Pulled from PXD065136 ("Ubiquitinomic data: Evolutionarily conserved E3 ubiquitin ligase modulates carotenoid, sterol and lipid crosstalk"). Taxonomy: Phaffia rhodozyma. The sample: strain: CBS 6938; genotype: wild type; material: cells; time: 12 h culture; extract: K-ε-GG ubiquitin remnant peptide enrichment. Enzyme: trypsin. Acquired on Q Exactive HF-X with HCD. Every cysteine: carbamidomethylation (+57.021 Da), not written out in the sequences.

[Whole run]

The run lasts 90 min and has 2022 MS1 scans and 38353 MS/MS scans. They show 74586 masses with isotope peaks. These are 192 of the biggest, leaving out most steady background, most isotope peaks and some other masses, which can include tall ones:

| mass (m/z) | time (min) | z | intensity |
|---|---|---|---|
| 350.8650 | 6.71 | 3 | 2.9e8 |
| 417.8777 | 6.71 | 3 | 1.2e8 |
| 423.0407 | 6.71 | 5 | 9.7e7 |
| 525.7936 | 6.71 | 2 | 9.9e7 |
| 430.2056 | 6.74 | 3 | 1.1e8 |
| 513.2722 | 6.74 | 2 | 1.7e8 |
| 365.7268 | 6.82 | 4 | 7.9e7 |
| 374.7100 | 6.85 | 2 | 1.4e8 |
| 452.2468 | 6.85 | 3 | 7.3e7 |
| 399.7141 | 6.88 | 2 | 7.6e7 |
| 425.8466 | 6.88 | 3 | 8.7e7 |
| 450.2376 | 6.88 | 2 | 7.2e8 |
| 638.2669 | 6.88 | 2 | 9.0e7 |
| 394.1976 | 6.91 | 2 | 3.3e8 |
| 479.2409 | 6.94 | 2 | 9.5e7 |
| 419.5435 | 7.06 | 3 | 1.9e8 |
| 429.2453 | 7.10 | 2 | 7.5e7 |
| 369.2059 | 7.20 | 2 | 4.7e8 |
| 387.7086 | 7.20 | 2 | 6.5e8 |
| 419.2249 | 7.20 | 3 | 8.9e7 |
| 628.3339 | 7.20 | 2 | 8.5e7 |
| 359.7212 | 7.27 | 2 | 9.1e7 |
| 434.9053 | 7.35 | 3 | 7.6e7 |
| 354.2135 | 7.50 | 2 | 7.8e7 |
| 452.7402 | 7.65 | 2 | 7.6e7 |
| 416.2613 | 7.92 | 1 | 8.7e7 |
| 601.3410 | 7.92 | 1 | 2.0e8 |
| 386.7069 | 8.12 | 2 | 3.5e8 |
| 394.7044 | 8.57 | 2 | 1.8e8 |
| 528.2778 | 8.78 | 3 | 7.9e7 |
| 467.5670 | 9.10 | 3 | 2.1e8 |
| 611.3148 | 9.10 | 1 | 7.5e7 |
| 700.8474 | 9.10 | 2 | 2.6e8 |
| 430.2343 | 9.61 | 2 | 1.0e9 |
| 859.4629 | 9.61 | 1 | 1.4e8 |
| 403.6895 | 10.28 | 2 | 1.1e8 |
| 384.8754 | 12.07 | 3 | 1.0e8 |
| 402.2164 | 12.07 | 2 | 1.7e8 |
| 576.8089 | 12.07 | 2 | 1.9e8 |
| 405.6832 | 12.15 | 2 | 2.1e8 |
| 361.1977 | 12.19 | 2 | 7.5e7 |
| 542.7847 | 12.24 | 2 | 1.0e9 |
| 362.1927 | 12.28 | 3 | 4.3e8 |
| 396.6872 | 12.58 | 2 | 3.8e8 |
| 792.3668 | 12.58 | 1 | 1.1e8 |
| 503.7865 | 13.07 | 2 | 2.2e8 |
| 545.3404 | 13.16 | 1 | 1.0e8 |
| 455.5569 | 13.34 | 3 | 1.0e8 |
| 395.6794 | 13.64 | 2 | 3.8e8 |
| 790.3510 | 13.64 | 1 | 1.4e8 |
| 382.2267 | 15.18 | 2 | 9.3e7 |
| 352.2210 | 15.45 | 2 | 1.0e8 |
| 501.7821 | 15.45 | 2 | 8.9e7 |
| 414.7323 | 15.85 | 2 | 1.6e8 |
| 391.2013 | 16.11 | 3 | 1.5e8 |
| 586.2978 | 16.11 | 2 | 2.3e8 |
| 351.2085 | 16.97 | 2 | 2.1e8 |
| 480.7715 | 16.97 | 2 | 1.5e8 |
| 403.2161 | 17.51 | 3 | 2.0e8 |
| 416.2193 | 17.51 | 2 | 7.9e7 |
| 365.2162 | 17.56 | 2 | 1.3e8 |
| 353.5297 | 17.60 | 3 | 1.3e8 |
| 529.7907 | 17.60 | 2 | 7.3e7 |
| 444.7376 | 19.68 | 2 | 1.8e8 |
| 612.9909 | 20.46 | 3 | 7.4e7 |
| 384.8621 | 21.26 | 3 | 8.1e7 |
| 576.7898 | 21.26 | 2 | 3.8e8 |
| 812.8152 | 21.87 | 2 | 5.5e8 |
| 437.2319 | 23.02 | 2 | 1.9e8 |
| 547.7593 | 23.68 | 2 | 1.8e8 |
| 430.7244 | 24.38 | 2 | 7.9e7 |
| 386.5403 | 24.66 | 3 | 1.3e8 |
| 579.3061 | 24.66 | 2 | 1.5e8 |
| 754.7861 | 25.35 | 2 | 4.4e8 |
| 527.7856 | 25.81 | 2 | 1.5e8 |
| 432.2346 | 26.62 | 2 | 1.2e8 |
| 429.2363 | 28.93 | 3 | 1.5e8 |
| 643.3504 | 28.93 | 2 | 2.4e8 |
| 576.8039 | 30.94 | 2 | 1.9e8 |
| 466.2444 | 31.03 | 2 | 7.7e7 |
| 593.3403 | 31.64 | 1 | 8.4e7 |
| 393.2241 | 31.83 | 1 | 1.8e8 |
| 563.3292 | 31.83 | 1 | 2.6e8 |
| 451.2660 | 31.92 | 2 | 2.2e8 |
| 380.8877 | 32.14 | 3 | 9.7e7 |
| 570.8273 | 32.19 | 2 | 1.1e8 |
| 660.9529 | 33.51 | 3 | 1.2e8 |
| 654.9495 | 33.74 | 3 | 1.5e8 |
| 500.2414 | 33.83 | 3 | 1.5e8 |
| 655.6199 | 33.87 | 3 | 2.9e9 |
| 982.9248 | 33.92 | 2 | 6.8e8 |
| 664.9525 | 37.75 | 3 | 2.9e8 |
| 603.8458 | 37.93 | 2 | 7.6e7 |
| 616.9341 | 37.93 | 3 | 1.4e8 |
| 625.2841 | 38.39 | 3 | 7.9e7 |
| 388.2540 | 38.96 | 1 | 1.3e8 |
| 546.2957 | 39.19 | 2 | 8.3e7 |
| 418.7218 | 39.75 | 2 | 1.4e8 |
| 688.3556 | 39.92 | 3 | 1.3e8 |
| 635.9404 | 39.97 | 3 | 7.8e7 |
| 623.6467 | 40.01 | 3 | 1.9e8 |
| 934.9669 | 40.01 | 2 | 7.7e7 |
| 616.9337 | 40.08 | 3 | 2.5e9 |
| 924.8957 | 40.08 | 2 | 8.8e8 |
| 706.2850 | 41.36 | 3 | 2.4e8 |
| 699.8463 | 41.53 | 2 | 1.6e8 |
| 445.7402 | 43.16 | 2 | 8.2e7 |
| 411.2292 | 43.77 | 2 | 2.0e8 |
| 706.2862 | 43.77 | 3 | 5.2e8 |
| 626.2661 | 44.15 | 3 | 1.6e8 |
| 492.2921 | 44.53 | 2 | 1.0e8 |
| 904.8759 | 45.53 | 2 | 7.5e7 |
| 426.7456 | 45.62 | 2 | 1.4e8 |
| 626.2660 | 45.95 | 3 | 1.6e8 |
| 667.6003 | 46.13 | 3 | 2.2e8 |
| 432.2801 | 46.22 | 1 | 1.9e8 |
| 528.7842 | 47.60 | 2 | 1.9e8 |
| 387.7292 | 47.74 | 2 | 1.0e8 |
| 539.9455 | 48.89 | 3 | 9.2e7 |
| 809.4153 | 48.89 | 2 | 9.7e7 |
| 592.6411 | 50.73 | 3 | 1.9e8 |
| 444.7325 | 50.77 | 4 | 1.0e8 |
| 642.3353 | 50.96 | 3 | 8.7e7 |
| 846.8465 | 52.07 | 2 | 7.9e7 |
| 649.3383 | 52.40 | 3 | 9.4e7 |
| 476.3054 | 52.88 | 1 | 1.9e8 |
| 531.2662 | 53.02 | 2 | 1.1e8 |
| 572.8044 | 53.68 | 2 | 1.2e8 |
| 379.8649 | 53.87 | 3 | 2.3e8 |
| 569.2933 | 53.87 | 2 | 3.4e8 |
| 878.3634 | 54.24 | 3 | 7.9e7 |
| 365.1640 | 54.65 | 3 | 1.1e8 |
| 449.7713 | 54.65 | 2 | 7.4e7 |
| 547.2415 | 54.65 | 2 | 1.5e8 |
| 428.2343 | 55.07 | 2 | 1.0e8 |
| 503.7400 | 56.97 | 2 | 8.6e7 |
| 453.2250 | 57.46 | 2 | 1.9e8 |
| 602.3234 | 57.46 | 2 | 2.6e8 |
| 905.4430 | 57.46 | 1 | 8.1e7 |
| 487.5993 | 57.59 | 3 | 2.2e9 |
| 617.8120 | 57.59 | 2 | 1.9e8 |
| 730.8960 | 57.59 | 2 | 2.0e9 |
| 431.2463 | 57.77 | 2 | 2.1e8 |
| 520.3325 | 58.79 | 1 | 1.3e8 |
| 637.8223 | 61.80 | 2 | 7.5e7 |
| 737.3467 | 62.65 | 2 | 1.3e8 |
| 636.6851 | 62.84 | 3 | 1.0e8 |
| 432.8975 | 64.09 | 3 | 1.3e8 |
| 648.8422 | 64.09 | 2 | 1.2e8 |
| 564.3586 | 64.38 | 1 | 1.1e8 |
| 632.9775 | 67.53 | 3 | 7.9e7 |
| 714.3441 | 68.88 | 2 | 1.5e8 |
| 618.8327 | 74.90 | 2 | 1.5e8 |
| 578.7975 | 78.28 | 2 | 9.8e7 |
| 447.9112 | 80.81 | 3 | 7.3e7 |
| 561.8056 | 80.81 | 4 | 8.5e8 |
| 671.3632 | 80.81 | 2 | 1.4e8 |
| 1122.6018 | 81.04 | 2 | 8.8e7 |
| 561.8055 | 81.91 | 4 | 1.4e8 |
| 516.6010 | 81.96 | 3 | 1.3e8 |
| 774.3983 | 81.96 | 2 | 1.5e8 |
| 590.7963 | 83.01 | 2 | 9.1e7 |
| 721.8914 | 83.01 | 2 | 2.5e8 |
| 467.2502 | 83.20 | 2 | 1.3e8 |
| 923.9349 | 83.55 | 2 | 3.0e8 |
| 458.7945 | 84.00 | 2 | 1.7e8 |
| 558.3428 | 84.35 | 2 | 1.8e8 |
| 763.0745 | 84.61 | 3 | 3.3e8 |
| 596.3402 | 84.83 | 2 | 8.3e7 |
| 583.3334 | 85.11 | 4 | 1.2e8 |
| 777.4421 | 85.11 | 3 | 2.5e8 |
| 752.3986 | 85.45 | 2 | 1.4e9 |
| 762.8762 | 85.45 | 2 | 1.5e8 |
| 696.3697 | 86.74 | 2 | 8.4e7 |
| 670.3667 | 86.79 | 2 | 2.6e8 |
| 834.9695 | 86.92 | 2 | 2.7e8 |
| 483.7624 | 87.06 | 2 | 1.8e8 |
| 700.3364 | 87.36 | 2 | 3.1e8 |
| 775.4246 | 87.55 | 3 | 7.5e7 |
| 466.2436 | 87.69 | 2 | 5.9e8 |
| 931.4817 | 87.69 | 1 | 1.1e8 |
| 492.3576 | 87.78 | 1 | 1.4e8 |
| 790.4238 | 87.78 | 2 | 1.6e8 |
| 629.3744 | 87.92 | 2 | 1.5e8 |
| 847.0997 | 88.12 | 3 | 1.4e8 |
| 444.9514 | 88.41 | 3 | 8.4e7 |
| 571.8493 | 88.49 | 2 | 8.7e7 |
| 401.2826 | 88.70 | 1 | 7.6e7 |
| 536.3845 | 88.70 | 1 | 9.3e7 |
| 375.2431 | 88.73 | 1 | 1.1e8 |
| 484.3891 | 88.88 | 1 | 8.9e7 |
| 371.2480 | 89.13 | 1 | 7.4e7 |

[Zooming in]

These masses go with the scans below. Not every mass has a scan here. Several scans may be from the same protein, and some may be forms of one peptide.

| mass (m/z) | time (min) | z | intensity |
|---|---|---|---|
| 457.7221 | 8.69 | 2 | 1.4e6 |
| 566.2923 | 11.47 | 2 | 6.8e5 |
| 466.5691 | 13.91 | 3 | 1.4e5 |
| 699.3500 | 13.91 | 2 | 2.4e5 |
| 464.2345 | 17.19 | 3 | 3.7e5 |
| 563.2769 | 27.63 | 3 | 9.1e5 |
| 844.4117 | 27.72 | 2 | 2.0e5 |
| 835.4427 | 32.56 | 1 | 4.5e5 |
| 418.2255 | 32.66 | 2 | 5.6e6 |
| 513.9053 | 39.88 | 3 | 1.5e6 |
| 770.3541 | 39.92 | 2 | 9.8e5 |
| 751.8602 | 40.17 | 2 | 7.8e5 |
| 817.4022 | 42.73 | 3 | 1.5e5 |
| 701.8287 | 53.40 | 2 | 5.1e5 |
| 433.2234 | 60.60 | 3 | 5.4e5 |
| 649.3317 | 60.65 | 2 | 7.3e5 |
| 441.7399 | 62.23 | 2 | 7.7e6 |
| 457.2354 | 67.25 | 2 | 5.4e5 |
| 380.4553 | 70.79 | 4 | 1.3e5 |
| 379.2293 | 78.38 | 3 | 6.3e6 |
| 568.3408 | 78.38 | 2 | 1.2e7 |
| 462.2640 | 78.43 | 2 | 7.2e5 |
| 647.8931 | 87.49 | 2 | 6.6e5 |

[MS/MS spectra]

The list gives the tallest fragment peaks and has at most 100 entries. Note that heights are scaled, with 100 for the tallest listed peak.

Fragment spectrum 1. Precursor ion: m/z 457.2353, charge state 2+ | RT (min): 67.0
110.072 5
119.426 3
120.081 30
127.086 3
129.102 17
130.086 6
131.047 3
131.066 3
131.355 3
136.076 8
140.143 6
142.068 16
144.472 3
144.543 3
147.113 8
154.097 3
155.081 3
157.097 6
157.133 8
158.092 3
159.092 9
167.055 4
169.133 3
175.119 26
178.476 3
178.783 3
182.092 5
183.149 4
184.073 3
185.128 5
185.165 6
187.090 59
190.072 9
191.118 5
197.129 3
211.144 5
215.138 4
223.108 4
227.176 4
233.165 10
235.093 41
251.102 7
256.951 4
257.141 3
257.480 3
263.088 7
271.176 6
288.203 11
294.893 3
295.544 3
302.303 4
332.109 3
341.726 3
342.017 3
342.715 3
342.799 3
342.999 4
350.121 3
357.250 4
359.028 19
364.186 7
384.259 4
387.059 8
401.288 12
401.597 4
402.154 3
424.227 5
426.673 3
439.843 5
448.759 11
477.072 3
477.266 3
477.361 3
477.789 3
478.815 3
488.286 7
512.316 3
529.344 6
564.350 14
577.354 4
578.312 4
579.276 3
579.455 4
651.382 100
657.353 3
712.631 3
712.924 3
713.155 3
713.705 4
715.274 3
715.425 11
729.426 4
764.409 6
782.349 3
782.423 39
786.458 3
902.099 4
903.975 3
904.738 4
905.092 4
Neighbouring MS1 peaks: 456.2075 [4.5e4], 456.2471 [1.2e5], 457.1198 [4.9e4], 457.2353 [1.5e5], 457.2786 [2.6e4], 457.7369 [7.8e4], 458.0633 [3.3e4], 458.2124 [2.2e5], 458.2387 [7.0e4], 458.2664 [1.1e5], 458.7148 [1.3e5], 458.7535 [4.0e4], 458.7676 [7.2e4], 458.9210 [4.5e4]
Ranking:
1. MMSYLLR (high)
From: RNA recognition motif domain (A0A0F7SS13, Phaffia rhodozyma)
Peak identities:
immonium Y	136.076
y1-NH3	158.092
y1	175.119
a2	235.093
b2	263.088
y2-NH3	271.176
y2	288.203
b3-H2O	332.109
b3	350.121
internal-SYL	364.186
y3-NH3	384.259
y3	401.288
y4	564.350
y5	651.382
y6-H2O	764.409
y6	782.423

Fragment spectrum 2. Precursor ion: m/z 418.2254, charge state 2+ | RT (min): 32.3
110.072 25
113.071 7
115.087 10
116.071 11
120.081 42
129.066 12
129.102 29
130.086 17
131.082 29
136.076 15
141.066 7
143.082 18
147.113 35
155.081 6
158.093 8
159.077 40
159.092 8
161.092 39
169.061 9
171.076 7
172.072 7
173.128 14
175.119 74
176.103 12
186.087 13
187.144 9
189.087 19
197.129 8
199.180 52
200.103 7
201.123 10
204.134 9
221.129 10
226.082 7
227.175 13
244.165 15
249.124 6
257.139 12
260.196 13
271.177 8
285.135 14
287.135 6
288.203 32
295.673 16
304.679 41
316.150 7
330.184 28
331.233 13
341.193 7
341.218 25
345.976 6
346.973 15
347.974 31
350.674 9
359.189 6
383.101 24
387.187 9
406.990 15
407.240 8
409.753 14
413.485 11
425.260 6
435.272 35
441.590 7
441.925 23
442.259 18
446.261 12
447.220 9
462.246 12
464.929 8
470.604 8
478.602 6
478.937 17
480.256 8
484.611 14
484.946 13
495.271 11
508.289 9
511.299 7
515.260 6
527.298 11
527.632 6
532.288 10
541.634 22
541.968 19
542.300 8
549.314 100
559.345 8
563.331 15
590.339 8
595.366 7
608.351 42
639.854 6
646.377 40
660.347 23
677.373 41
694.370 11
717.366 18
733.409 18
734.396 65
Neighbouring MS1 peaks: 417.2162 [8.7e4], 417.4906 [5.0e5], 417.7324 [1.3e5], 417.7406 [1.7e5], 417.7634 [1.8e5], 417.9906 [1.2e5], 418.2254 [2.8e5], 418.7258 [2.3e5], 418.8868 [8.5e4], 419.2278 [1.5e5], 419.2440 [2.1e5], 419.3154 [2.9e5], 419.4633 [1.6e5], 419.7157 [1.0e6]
Ranking:
1. TGQNFLR (high)
From: RNA recognition motif domain (A0A0F7SS13, Phaffia rhodozyma)
Peak identities:
immonium F	120.081
a2	131.082
b2-H2O	141.066
y1-NH3	158.093
b2	159.077
y1	175.119
y2-NH3	271.177
b3	287.135
y2	288.203
y6-NH3++	359.189
y3	435.272
y4-NH3	532.288
y4	549.314
y5-NH3	660.347
y5	677.373
y6-NH3	717.366
y6	734.396

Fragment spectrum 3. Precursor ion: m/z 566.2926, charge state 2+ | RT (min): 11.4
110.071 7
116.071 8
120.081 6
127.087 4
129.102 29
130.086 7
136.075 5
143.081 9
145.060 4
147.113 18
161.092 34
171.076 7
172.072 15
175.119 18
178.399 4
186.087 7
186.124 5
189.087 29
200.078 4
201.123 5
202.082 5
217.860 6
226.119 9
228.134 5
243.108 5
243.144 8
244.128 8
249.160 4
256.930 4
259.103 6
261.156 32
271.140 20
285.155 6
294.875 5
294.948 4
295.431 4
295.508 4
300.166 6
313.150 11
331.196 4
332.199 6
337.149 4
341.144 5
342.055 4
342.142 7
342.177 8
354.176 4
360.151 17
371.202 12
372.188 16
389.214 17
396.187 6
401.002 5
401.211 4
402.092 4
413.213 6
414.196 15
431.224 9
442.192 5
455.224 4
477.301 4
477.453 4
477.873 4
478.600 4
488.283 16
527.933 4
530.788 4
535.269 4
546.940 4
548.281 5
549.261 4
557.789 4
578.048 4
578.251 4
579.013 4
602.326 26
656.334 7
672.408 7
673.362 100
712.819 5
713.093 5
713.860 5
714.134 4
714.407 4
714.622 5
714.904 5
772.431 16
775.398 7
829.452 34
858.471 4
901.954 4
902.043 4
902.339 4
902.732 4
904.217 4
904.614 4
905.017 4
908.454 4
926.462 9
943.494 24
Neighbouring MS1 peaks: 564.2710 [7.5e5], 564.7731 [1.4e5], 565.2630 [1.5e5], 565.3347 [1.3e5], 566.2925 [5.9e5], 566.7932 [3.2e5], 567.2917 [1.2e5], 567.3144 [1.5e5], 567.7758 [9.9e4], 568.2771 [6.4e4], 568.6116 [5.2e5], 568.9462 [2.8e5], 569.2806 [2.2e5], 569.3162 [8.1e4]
Ranking:
1. TSNGVANVQNK (high)
From: Helix-loop-helix dna-binding domain-containing protein (A0A0F7SPX3, Phaffia rhodozyma)
Peak identities:
y1-H2O	129.102
y1-NH3	130.086
y1	147.113
a2	161.092
b2-H2O	171.076
internal-NG	172.072
internal-AN	186.087
b2	189.087
internal-SN	202.082
internal-VQ	228.134
internal-QN	243.108
y2-H2O	243.144
y2-NH3	244.128
internal-SNG	259.103
y2	261.156
internal-NGV	271.140
internal-VAN	285.155
b4-H2O	342.142
internal-NVQ	342.177
b4	360.151
y3-H2O	371.202
y3-NH3	372.188
y3	389.214
internal-ANVQ	413.213
b5-NH3	442.192
y4	488.283
y5	602.326
y6-NH3	656.334
y6	673.362
y7	772.431
y8	829.452
y9-NH3	926.462
y9	943.494

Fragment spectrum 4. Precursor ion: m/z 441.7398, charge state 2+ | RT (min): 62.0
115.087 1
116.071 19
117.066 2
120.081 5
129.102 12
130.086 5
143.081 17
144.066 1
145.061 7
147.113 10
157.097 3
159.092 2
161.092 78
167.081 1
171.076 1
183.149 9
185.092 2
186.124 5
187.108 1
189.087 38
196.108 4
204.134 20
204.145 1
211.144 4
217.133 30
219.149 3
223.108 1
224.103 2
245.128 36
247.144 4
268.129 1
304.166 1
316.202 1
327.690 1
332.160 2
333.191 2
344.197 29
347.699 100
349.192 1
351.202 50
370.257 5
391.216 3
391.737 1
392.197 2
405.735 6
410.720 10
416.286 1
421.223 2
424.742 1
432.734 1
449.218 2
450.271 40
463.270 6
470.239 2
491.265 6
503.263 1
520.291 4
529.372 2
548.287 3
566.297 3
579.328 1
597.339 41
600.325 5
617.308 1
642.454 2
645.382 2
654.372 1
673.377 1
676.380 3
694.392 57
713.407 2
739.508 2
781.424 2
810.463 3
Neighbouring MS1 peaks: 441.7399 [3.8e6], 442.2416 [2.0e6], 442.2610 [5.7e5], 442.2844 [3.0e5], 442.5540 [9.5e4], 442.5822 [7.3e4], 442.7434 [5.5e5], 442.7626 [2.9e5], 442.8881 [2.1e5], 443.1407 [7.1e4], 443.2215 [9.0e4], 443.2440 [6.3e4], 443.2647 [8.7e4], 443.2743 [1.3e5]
Ranking:
1. TSPFVFGK (high)
From: RNA recognition motif domain (A0A0F7SS13, Phaffia rhodozyma)
Peak identities:
immonium F	120.081
y1-H2O	129.102
y1-NH3	130.086
y1	147.113
internal-SP-CO	157.097
a2	161.092
internal-SP-H2O	167.081
b2-H2O	171.076
internal-SP	185.092
y2-H2O	186.124
y2-NH3	187.108
b2	189.087
y2	204.134
internal-PF-CO	217.133
internal-FV-CO	219.149
internal-PF	245.128
internal-FV	247.144
b3-H2O	268.129
internal-VFG	304.166
internal-SPF	332.160
y3-H2O	333.191
internal-PFV	344.197
y6++	347.699
y3	351.202
y7++	391.216
parent-H2O++	432.734
y4	450.271
internal-PFVF	491.265
internal-PFVFG	548.287
y5	597.339
y6	694.392
y7	781.424

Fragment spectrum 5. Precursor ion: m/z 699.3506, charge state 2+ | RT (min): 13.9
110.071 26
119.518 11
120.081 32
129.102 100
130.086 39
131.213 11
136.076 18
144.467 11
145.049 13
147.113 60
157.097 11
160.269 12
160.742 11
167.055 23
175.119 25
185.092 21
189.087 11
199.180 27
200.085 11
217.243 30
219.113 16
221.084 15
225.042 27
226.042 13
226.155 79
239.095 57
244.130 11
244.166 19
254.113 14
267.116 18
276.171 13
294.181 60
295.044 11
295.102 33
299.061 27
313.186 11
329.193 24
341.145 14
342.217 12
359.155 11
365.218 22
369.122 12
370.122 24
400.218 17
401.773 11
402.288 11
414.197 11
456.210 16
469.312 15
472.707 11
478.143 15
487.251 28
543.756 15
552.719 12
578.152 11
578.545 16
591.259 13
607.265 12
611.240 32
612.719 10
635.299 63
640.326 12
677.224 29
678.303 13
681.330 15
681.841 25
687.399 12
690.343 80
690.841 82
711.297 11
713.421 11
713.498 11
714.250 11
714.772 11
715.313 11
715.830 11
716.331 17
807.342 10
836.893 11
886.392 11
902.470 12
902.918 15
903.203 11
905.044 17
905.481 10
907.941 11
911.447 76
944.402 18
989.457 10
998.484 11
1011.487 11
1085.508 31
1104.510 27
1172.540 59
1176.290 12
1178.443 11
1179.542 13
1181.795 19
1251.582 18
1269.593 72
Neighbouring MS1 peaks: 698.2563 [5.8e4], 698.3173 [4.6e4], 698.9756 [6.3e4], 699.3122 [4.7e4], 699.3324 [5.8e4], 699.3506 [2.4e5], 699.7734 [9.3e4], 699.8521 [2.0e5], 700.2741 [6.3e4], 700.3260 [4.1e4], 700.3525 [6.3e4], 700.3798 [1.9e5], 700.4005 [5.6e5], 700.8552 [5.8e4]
Ranking:
1. KPSSSPSSSSTAFK (high)
From: RNA recognition motif domain (A0A0F7SS13, Phaffia rhodozyma)
Peak identities:
immonium F	120.081
y1-H2O	129.102
y1-NH3	130.086
y1	147.113
internal-PS-CO	157.097
internal-PS	185.092
internal-ST	189.087
internal-AF	219.113
b2	226.155
y2-H2O	276.171
y2	294.181
b3	313.186
internal-PSSS	359.155
y3	365.218
b4	400.218
b9-H2O++	414.197
internal-PSSSP	456.210
b5	487.251
b12-H2O++	543.756
y13++	635.299
y6	640.326
parent-H2O++	690.343
parent-NH3++	690.841
y9	911.447
y10	998.484
y11	1085.508
b12	1104.510
y12	1172.540
b13	1251.582
y13	1269.593

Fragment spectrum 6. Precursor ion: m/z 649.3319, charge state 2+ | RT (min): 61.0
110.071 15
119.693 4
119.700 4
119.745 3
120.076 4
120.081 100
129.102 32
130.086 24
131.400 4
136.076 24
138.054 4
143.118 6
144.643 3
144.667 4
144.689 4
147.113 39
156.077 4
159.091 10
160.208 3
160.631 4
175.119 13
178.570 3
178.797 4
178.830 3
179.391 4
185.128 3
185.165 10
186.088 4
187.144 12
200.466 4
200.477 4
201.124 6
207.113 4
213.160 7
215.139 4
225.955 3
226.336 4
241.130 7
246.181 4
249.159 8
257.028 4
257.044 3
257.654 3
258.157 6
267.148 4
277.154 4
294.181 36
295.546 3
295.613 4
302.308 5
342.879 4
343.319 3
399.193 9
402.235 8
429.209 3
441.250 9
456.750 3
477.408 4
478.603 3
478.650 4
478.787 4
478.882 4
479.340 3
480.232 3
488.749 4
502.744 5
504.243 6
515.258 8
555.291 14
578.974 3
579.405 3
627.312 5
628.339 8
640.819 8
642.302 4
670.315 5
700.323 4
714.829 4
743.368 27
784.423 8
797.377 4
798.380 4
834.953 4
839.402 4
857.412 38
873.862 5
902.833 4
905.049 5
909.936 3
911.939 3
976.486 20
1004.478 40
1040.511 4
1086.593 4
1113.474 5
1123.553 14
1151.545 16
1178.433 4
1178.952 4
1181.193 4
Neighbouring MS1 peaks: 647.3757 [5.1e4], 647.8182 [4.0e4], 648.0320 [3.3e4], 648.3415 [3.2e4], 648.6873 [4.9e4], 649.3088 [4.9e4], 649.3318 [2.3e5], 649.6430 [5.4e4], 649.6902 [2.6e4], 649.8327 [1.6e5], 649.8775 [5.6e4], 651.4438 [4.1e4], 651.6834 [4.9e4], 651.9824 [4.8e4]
Ranking:
1. TRQEIDNFFK (high)
From: RNA recognition motif domain (A0A0F7SS13, Phaffia rhodozyma)
Peak identities:
immonium F	120.081
y1-H2O	129.102
y1-NH3	130.086
y1	147.113
b2-NH3	241.130
b2	258.157
y2-NH3	277.154
y2	294.181
b7++	429.209
y3	441.250
b8++	502.744
b4	515.258
y4	555.291
b5	628.339
parent-NH3++	640.819
y5	670.315
b6	743.368
b7-H2O	839.402
b7	857.412
a8	976.486
b8	1004.478
y8	1040.511
a9	1123.553
b9	1151.545

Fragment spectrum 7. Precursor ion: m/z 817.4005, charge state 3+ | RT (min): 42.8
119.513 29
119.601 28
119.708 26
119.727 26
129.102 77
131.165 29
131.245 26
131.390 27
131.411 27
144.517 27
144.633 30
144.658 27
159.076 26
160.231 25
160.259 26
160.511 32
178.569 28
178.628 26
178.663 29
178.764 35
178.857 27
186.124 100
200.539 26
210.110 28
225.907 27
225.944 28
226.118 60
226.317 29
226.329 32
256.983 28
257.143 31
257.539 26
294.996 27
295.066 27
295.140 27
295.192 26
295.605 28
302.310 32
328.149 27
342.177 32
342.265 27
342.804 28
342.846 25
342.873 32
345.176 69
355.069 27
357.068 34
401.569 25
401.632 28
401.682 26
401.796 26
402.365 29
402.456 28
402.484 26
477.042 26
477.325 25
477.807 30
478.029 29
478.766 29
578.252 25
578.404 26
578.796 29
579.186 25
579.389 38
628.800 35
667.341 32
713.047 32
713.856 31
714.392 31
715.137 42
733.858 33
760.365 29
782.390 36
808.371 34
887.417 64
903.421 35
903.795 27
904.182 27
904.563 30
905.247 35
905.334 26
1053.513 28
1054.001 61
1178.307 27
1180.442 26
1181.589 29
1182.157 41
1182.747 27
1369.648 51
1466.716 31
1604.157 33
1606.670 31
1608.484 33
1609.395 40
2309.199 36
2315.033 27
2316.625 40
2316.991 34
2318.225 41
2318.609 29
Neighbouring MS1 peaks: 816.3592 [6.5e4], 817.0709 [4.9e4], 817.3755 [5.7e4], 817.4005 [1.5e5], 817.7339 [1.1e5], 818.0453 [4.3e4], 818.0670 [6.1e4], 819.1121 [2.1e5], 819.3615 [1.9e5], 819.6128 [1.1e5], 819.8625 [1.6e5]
Ranking:
1. SAGKPGSASSGPPPMMTK(gg)AGGYTAK (medium)
2. SAGKPGSASSGPPPMMTKAGGYTAK(gg) (very low)
Too few site-determining ions to place the modification firmly.
From: RNA recognition motif domain (A0A0F7SS13, Phaffia rhodozyma)
Peak identities for the leading candidate:
y1-H2O	129.102
b2	159.076
y7	667.341
y13++	733.858
y14++	782.390
b11	887.417
y21++	1054.001
y12	1369.648
y13	1466.716

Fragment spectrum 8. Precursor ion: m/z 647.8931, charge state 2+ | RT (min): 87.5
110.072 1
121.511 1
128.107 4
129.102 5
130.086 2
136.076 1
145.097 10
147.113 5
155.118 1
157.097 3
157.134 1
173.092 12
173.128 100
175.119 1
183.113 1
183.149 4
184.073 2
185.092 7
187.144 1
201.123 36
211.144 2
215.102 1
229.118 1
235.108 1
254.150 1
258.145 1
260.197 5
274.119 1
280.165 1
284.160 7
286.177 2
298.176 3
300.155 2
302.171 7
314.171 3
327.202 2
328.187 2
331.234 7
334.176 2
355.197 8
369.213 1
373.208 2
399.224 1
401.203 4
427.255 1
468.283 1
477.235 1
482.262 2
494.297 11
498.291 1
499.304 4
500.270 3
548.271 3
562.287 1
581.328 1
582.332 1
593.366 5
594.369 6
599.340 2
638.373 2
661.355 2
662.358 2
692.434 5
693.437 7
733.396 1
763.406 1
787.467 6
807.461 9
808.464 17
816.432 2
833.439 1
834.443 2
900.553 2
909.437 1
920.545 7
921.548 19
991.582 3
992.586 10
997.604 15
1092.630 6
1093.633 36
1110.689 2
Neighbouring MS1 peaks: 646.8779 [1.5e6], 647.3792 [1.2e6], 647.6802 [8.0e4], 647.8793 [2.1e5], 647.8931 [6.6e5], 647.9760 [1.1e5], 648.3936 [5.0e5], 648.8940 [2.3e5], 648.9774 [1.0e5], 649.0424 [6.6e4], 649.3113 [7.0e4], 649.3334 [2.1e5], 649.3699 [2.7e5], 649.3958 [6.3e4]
Ranking:
1. SPLPISELVAIR (fairly high)
From: RNA recognition motif domain (A0A0F7SS13, Phaffia rhodozyma)
Peak identities:
a2	157.097
y1	175.119
b2	185.092
b3-H2O	280.165
b3	298.176
y9++	499.304
y7	787.467
y8	900.553
y9	997.604
y10	1110.689
Probable second peptide in the scan: TVTALDVVYALK (2+, m/z 646.88): y1 147.113, b2 201.123, y2 260.197, b3 302.171, y3 331.234, b4 373.208, y4 494.297, y5 593.366, y6 692.434, y7 807.461, y8 920.545, y9 991.582, y10 1092.630

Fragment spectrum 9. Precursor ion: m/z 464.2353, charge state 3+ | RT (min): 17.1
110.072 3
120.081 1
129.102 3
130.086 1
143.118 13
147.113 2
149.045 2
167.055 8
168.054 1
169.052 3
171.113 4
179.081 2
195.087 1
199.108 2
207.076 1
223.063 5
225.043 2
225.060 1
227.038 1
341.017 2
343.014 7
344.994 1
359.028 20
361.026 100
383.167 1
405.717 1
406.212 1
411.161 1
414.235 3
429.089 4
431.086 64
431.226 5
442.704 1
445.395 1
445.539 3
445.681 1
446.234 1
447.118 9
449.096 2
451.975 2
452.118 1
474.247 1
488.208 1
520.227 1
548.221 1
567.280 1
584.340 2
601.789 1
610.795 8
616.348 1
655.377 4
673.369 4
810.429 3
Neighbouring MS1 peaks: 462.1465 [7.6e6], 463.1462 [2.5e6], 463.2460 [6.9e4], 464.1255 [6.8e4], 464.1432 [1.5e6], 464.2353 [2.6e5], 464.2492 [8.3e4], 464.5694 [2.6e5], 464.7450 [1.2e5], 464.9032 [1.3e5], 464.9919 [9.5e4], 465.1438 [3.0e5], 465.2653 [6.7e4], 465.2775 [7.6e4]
Ranking:
1. AVSGEHHGPLCVK (fairly high)
From: RNA recognition motif domain (A0A0F7SS13, Phaffia rhodozyma)
Peak identities:
immonium H	110.072
y1-H2O	129.102
y1-NH3	130.086
a2	143.118
y1	147.113
b2	171.113
y7++	405.717
y3	406.212
y8++	474.247
y10++	567.280
y11-H2O++	601.789
y11++	610.795
y5	616.348
y6	673.369
y7	810.429

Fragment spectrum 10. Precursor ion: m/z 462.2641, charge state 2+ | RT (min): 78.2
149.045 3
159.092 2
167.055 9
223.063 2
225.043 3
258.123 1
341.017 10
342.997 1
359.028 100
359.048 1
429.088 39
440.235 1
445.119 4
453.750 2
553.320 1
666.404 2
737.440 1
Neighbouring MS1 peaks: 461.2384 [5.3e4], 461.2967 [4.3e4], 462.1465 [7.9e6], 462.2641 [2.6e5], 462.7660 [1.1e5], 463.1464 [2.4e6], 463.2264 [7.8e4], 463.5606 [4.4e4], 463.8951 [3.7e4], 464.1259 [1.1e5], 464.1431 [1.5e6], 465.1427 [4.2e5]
Ranking:
1. WALLHQR (fairly high)
From: RNA recognition motif domain (A0A0F7SS13, Phaffia rhodozyma)
Peak identities:
immonium W	159.092
b2	258.123
y3	440.235
parent-NH3++	453.750
y4	553.320
y5	666.404
y6	737.440

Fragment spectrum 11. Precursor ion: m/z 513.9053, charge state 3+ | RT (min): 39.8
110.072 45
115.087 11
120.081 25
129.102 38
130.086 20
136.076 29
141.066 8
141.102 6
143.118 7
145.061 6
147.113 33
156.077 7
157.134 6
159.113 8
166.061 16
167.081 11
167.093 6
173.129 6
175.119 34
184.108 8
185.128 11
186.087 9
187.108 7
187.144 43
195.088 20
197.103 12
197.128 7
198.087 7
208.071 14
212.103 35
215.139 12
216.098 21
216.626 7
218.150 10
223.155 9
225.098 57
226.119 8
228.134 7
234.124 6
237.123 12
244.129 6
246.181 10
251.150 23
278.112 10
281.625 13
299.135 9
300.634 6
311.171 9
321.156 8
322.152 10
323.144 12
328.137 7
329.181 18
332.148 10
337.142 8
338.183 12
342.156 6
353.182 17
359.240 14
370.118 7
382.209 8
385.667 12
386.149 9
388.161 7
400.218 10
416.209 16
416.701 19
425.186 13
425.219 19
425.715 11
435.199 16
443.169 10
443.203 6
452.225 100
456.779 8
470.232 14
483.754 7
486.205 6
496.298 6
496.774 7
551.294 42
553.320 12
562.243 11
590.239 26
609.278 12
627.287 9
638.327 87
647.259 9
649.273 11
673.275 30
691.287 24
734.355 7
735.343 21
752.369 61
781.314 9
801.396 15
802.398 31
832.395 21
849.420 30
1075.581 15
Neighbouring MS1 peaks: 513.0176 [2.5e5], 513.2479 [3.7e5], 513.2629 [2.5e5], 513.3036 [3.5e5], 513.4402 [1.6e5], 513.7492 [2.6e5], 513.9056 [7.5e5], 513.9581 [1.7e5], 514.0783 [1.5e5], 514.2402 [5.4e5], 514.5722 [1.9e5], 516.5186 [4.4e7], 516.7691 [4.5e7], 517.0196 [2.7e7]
Ranking:
1. TM(ox)HGFTPNSVNYR (high)
From: RNA recognition motif domain (A0A0F7SS13, Phaffia rhodozyma)
Peak identities:
immonium H	110.072
immonium F	120.081
immonium Y	136.076
internal-SV-CO	159.113
internal-HG-CO	167.093
y1	175.119
internal-PN-CO	184.108
internal-SV	187.108
internal-HG	195.088
internal-PN	212.103
internal-NY	278.112
internal-PNS	299.135
y2-NH3	321.156
b3-CH4SO	322.152
b6-H2O++	337.142
y2	338.183
internal-HGF	342.156
b7-H2O++	385.667
b3	386.149
y7-H2O++	416.209
y7-NH3++	416.701
y7++	425.219
y3-NH3	435.199
b4	443.169
internal-HGFT	443.203
y3	452.225
b9-H2O++	486.205
y4	551.294
a5	562.243
b5	590.239
b6-CH4SO	627.287
y5	638.327
b6-H2O	673.275
b6	691.287
y6-H2O	734.355
y6-NH3	735.343
y6	752.369
y7-NH3	832.395
y7	849.420

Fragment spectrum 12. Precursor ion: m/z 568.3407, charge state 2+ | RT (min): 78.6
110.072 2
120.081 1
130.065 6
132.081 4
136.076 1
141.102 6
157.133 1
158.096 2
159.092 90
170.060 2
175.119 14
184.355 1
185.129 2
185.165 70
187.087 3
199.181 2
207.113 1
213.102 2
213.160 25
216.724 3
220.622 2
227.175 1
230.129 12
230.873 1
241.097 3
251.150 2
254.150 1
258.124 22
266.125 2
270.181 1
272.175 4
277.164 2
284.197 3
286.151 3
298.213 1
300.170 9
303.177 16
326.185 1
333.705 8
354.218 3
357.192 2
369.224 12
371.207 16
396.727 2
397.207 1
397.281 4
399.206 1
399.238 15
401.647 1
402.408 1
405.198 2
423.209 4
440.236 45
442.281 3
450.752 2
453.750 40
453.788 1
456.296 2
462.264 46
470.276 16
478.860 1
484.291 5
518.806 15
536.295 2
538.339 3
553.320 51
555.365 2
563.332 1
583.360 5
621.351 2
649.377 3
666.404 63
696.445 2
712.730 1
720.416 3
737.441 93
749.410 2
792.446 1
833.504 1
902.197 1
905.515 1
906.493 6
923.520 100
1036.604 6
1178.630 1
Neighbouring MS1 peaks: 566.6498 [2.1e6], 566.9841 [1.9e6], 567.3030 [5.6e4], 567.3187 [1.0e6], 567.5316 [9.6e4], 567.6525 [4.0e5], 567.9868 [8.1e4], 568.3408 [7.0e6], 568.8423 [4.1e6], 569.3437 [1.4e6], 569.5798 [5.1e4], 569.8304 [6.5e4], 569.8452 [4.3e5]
Against scan 10, the neutral mass is about 212.15 Da heavier. Shared peaks include that scan's y3, y4, y5 and y6. Shifted by that mass: scan 10's b2 to 470.276 (b4 here).
Ranking:
1. VLWALLHQR (high)
From: RNA recognition motif domain (A0A0F7SS13, Phaffia rhodozyma)
Peak identities:
immonium H	110.072
internal-AL-CO	157.133
immonium W	159.092
y1	175.119
internal-AL	185.129
a2	185.165
internal-LL-CO	199.181
b2	213.160
internal-LL	227.175
internal-WA-CO	230.129
internal-LH	251.150
internal-WA	258.124
internal-HQ	266.125
internal-LW-CO	272.175
y4++	277.164
y2-NH3	286.151
internal-ALL	298.213
internal-LW	300.170
y2	303.177
y5++	333.705
y6++	369.224
internal-LWA	371.207
b3	399.238
y3-NH3	423.209
y3	440.236
a4	442.281
y7-NH3++	453.750
y7++	462.264
b4	470.276
internal-LWAL	484.291
y8++	518.806
y4-NH3	536.295
y4	553.320
a5	555.365
b5	583.360
y5-NH3	649.377
y5	666.404
b6	696.445
y6-NH3	720.416
y6	737.441
b7	833.504
y7-NH3	906.493
y7	923.520
y8	1036.604

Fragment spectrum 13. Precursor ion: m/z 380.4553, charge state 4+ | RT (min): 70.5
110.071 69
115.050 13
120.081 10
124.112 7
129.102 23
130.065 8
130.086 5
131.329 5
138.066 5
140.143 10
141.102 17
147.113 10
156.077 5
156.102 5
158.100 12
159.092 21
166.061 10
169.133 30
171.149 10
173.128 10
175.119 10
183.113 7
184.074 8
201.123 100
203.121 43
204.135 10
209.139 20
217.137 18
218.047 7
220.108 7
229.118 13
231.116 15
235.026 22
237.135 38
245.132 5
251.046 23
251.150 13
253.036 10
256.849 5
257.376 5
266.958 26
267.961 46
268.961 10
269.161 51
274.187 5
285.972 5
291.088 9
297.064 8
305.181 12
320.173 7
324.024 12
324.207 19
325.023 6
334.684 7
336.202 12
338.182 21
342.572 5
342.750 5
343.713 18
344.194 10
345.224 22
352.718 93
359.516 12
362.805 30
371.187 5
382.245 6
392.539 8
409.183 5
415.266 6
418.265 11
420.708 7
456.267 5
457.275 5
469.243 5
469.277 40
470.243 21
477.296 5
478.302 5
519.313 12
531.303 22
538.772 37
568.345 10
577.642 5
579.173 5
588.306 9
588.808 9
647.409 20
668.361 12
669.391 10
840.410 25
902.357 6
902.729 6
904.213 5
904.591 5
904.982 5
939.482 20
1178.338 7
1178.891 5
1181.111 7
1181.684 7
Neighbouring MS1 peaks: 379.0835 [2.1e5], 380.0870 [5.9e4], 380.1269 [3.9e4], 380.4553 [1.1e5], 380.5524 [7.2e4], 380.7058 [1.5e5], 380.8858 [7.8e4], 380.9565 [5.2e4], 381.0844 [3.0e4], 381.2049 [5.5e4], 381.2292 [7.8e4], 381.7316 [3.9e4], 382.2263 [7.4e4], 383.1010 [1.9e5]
Ranking:
1. IMVVHVGDHWAVR (high)
From: RNA recognition motif domain (A0A0F7SS13, Phaffia rhodozyma)
Peak identities:
immonium H	110.071
immonium W	159.092
y1	175.119
a2	217.137
b2	245.132
y2	274.187
y5++	334.684
internal-VVH	336.202
y3	345.224
y9+++	359.516
y10+++	392.539
internal-HVGD	409.183
y7++	420.708
y12+++	469.243
y8++	470.243
y4	531.303
y9++	538.772
y10++	588.306
y10++ M+1	588.808
y5	668.361
y7	840.410
y8	939.482

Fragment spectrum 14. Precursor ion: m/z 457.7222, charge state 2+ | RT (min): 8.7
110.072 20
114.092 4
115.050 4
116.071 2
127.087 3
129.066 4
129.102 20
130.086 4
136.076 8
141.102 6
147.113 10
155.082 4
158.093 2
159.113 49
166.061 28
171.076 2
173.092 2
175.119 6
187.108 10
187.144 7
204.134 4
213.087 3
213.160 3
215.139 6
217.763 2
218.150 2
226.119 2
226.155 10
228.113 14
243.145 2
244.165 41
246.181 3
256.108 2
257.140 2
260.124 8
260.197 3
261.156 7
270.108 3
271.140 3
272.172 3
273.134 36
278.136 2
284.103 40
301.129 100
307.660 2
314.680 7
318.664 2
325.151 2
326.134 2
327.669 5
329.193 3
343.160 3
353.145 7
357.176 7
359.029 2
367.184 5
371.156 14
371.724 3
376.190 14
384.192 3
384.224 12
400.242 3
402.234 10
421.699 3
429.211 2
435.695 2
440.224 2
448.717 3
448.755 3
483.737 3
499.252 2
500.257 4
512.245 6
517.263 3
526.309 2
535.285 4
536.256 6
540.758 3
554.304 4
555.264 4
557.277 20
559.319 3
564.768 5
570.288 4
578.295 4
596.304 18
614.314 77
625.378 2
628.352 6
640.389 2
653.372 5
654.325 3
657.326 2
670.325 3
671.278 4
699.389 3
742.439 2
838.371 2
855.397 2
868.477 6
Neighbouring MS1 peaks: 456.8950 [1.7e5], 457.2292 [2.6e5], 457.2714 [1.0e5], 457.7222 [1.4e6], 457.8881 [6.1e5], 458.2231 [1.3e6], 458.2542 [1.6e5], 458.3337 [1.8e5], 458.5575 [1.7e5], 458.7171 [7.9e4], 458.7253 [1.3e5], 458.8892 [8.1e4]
Ranking:
1. YHPDGTPK (high)
From: RNA recognition motif domain (A0A0F7SS13, Phaffia rhodozyma)
Peak identities:
immonium H	110.072
y1-H2O	129.102
y1-NH3	130.086
immonium Y	136.076
y1	147.113
internal-PD	213.087
y2-H2O	226.155
y2	244.165
internal-PDG	270.108
a2	273.134
b2	301.129
y6++	307.660
y7-H2O++	367.184
internal-PDGT	371.156
y7++	376.190
y4-H2O	384.224
y4	402.234
parent-H2O++	448.717
y5-H2O	499.252
y5	517.263
y6-H2O	596.304
y6	614.314
b6	671.278

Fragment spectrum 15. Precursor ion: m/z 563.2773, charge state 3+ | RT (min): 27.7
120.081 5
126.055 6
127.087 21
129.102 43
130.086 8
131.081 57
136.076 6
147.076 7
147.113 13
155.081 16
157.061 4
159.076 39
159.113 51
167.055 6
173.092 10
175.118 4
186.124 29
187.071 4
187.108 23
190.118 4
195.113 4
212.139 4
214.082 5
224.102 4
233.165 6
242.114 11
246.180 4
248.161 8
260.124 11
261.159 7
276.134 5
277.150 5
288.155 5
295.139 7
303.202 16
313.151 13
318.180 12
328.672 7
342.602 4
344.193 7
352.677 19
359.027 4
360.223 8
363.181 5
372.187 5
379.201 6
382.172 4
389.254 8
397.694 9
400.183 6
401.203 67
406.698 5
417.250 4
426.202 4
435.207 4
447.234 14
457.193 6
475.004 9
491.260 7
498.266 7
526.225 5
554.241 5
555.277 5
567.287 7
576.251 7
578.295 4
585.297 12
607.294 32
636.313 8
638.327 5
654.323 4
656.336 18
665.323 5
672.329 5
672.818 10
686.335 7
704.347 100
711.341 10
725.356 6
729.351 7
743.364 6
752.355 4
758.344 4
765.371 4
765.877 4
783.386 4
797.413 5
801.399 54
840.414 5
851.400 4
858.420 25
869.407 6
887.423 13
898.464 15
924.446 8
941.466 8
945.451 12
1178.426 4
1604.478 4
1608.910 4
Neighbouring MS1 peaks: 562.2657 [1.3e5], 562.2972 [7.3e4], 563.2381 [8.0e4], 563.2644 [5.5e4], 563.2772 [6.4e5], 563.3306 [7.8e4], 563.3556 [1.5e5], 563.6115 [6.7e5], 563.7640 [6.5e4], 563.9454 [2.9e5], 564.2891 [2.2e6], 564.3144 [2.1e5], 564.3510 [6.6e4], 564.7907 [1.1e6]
Ranking:
1. SAGKPGSASSGPPPMMTK (high)
From: RNA recognition motif domain (A0A0F7SS13, Phaffia rhodozyma)
Peak identities:
internal-PG-CO	127.087
y1-H2O	129.102
y1-NH3	130.086
a2	131.081
y1	147.113
internal-PG	155.081
b2	159.076
internal-GK	186.124
internal-PP	195.113
internal-PGS-H2O	224.102
internal-PGS	242.114
y2	248.161
internal-PGSA	313.151
b8++	328.672
b4	344.193
y6++	352.677
b9-H2O++	363.181
b9++	372.187
y3	379.201
internal-PGSAS	400.183
y7++	401.203
b10-H2O++	406.698
b11-H2O++	435.207
internal-PPMM	457.193
b6	498.266
b7-H2O	567.287
b7	585.297
y5	607.294
b8-H2O	638.327
b8	656.336
y14++	672.818
y6-H2O	686.335
y6	704.347
b9-H2O	725.356
b9	743.364
y16++	765.371
y16++ M+1	765.877
y7-H2O	783.386
y7	801.399
y8-H2O	840.414
y8	858.420
b11-H2O	869.407
b11	887.423
y9	945.451

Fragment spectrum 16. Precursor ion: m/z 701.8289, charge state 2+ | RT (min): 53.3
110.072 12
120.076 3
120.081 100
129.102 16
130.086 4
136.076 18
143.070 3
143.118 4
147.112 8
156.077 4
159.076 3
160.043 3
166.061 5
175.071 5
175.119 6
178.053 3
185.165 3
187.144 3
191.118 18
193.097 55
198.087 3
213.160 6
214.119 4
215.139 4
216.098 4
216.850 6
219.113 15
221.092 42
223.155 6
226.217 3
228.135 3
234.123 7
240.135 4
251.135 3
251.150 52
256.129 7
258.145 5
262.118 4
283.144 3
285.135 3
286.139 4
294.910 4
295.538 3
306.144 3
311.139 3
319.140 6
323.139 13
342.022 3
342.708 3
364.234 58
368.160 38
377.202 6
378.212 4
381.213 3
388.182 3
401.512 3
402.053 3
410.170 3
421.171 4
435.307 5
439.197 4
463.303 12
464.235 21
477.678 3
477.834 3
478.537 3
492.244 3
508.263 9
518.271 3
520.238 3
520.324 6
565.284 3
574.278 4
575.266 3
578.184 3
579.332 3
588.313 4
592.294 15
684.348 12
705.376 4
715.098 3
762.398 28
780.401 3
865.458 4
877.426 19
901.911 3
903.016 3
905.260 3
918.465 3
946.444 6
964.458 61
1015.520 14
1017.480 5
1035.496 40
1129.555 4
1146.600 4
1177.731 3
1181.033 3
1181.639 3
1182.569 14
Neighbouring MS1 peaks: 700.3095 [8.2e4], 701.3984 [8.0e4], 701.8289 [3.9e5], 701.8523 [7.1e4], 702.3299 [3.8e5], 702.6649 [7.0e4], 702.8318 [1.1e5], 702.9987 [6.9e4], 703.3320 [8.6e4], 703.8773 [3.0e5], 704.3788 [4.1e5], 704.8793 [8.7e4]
Ranking:
1. GYFASDGLQSTEK (high)
From: RNA recognition motif domain (A0A0F7SS13, Phaffia rhodozyma)
Peak identities:
immonium F	120.081
y1-H2O	129.102
y1-NH3	130.086
immonium Y	136.076
y1	147.112
internal-AS	159.076
internal-FA-CO	191.118
a2	193.097
internal-QS-H2O	198.087
internal-QS	216.098
internal-FA	219.113
b2	221.092
y2-H2O	258.145
internal-YF-CO	283.144
internal-DGL	286.139
internal-FAS	306.144
internal-YF	311.139
b3	368.160
y3	377.202
internal-FASD	421.171
b4	439.197
y4	464.235
y5-H2O	574.278
y5-NH3	575.266
y5	592.294
y6	705.376
y7	762.398
y8	877.426
y9-H2O	946.444
y9	964.458
y10-H2O	1017.480
y10	1035.496
y11	1182.569

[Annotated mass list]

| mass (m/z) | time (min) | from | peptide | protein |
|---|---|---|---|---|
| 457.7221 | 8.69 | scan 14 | YHPDGTPK | RNA recognition motif domain (A0A0F7SS13) |
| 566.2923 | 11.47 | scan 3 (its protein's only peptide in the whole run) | TSNGVANVQNK | Helix-loop-helix dna-binding domain-containing protein (A0A0F7SPX3) (rests on one peptide) |
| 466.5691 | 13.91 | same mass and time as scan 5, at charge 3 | KPSSSPSSSSTAFK | RNA recognition motif domain (A0A0F7SS13) |
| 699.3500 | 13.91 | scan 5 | KPSSSPSSSSTAFK | RNA recognition motif domain (A0A0F7SS13) |
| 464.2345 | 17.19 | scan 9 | AVSGEHHGPLCVK | RNA recognition motif domain (A0A0F7SS13) |
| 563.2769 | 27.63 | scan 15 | SAGKPGSASSGPPPMMTK | RNA recognition motif domain (A0A0F7SS13) |
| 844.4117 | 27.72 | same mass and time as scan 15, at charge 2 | SAGKPGSASSGPPPMMTK | RNA recognition motif domain (A0A0F7SS13) |
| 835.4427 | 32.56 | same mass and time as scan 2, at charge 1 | TGQNFLR | RNA recognition motif domain (A0A0F7SS13) |
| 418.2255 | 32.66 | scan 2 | TGQNFLR | RNA recognition motif domain (A0A0F7SS13) |
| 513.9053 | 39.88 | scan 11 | TM(ox)HGFTPNSVNYR | RNA recognition motif domain (A0A0F7SS13) |
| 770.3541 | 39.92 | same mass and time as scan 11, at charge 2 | TM(ox)HGFTPNSVNYR | RNA recognition motif domain (A0A0F7SS13) |
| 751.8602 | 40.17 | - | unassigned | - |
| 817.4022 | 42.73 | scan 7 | SAGKPGSASSGPPPMMTK(gg)AGGYTAK (site uncertain) | RNA recognition motif domain (A0A0F7SS13) |
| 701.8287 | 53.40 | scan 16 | GYFASDGLQSTEK | RNA recognition motif domain (A0A0F7SS13) |
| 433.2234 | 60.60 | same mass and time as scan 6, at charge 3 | TRQEIDNFFK | RNA recognition motif domain (A0A0F7SS13) |
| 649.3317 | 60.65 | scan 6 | TRQEIDNFFK | RNA recognition motif domain (A0A0F7SS13) |
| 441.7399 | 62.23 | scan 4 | TSPFVFGK | RNA recognition motif domain (A0A0F7SS13) |
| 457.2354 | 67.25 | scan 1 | MMSYLLR | RNA recognition motif domain (A0A0F7SS13) |
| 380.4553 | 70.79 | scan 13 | IMVVHVGDHWAVR | RNA recognition motif domain (A0A0F7SS13) |
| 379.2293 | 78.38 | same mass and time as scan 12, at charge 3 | VLWALLHQR | RNA recognition motif domain (A0A0F7SS13) |
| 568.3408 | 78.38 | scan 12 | VLWALLHQR | RNA recognition motif domain (A0A0F7SS13) |
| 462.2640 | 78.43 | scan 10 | WALLHQR | RNA recognition motif domain (A0A0F7SS13) |
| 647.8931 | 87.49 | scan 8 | SPLPISELVAIR | RNA recognition motif domain (A0A0F7SS13) |

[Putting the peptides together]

- Scans 1, 2, 4, 5, 6, 7, 8, 9, 10, 11, 12, 13, 14, 15 and 16: 15 peptides of RNA recognition motif domain (A0A0F7SS13, Phaffia rhodozyma). These scans cover residues 39-85, 162-184, 272-279, 318-330, 378-390, 426-437, 477-483, 666-674 and 701-720 of its 763 residues.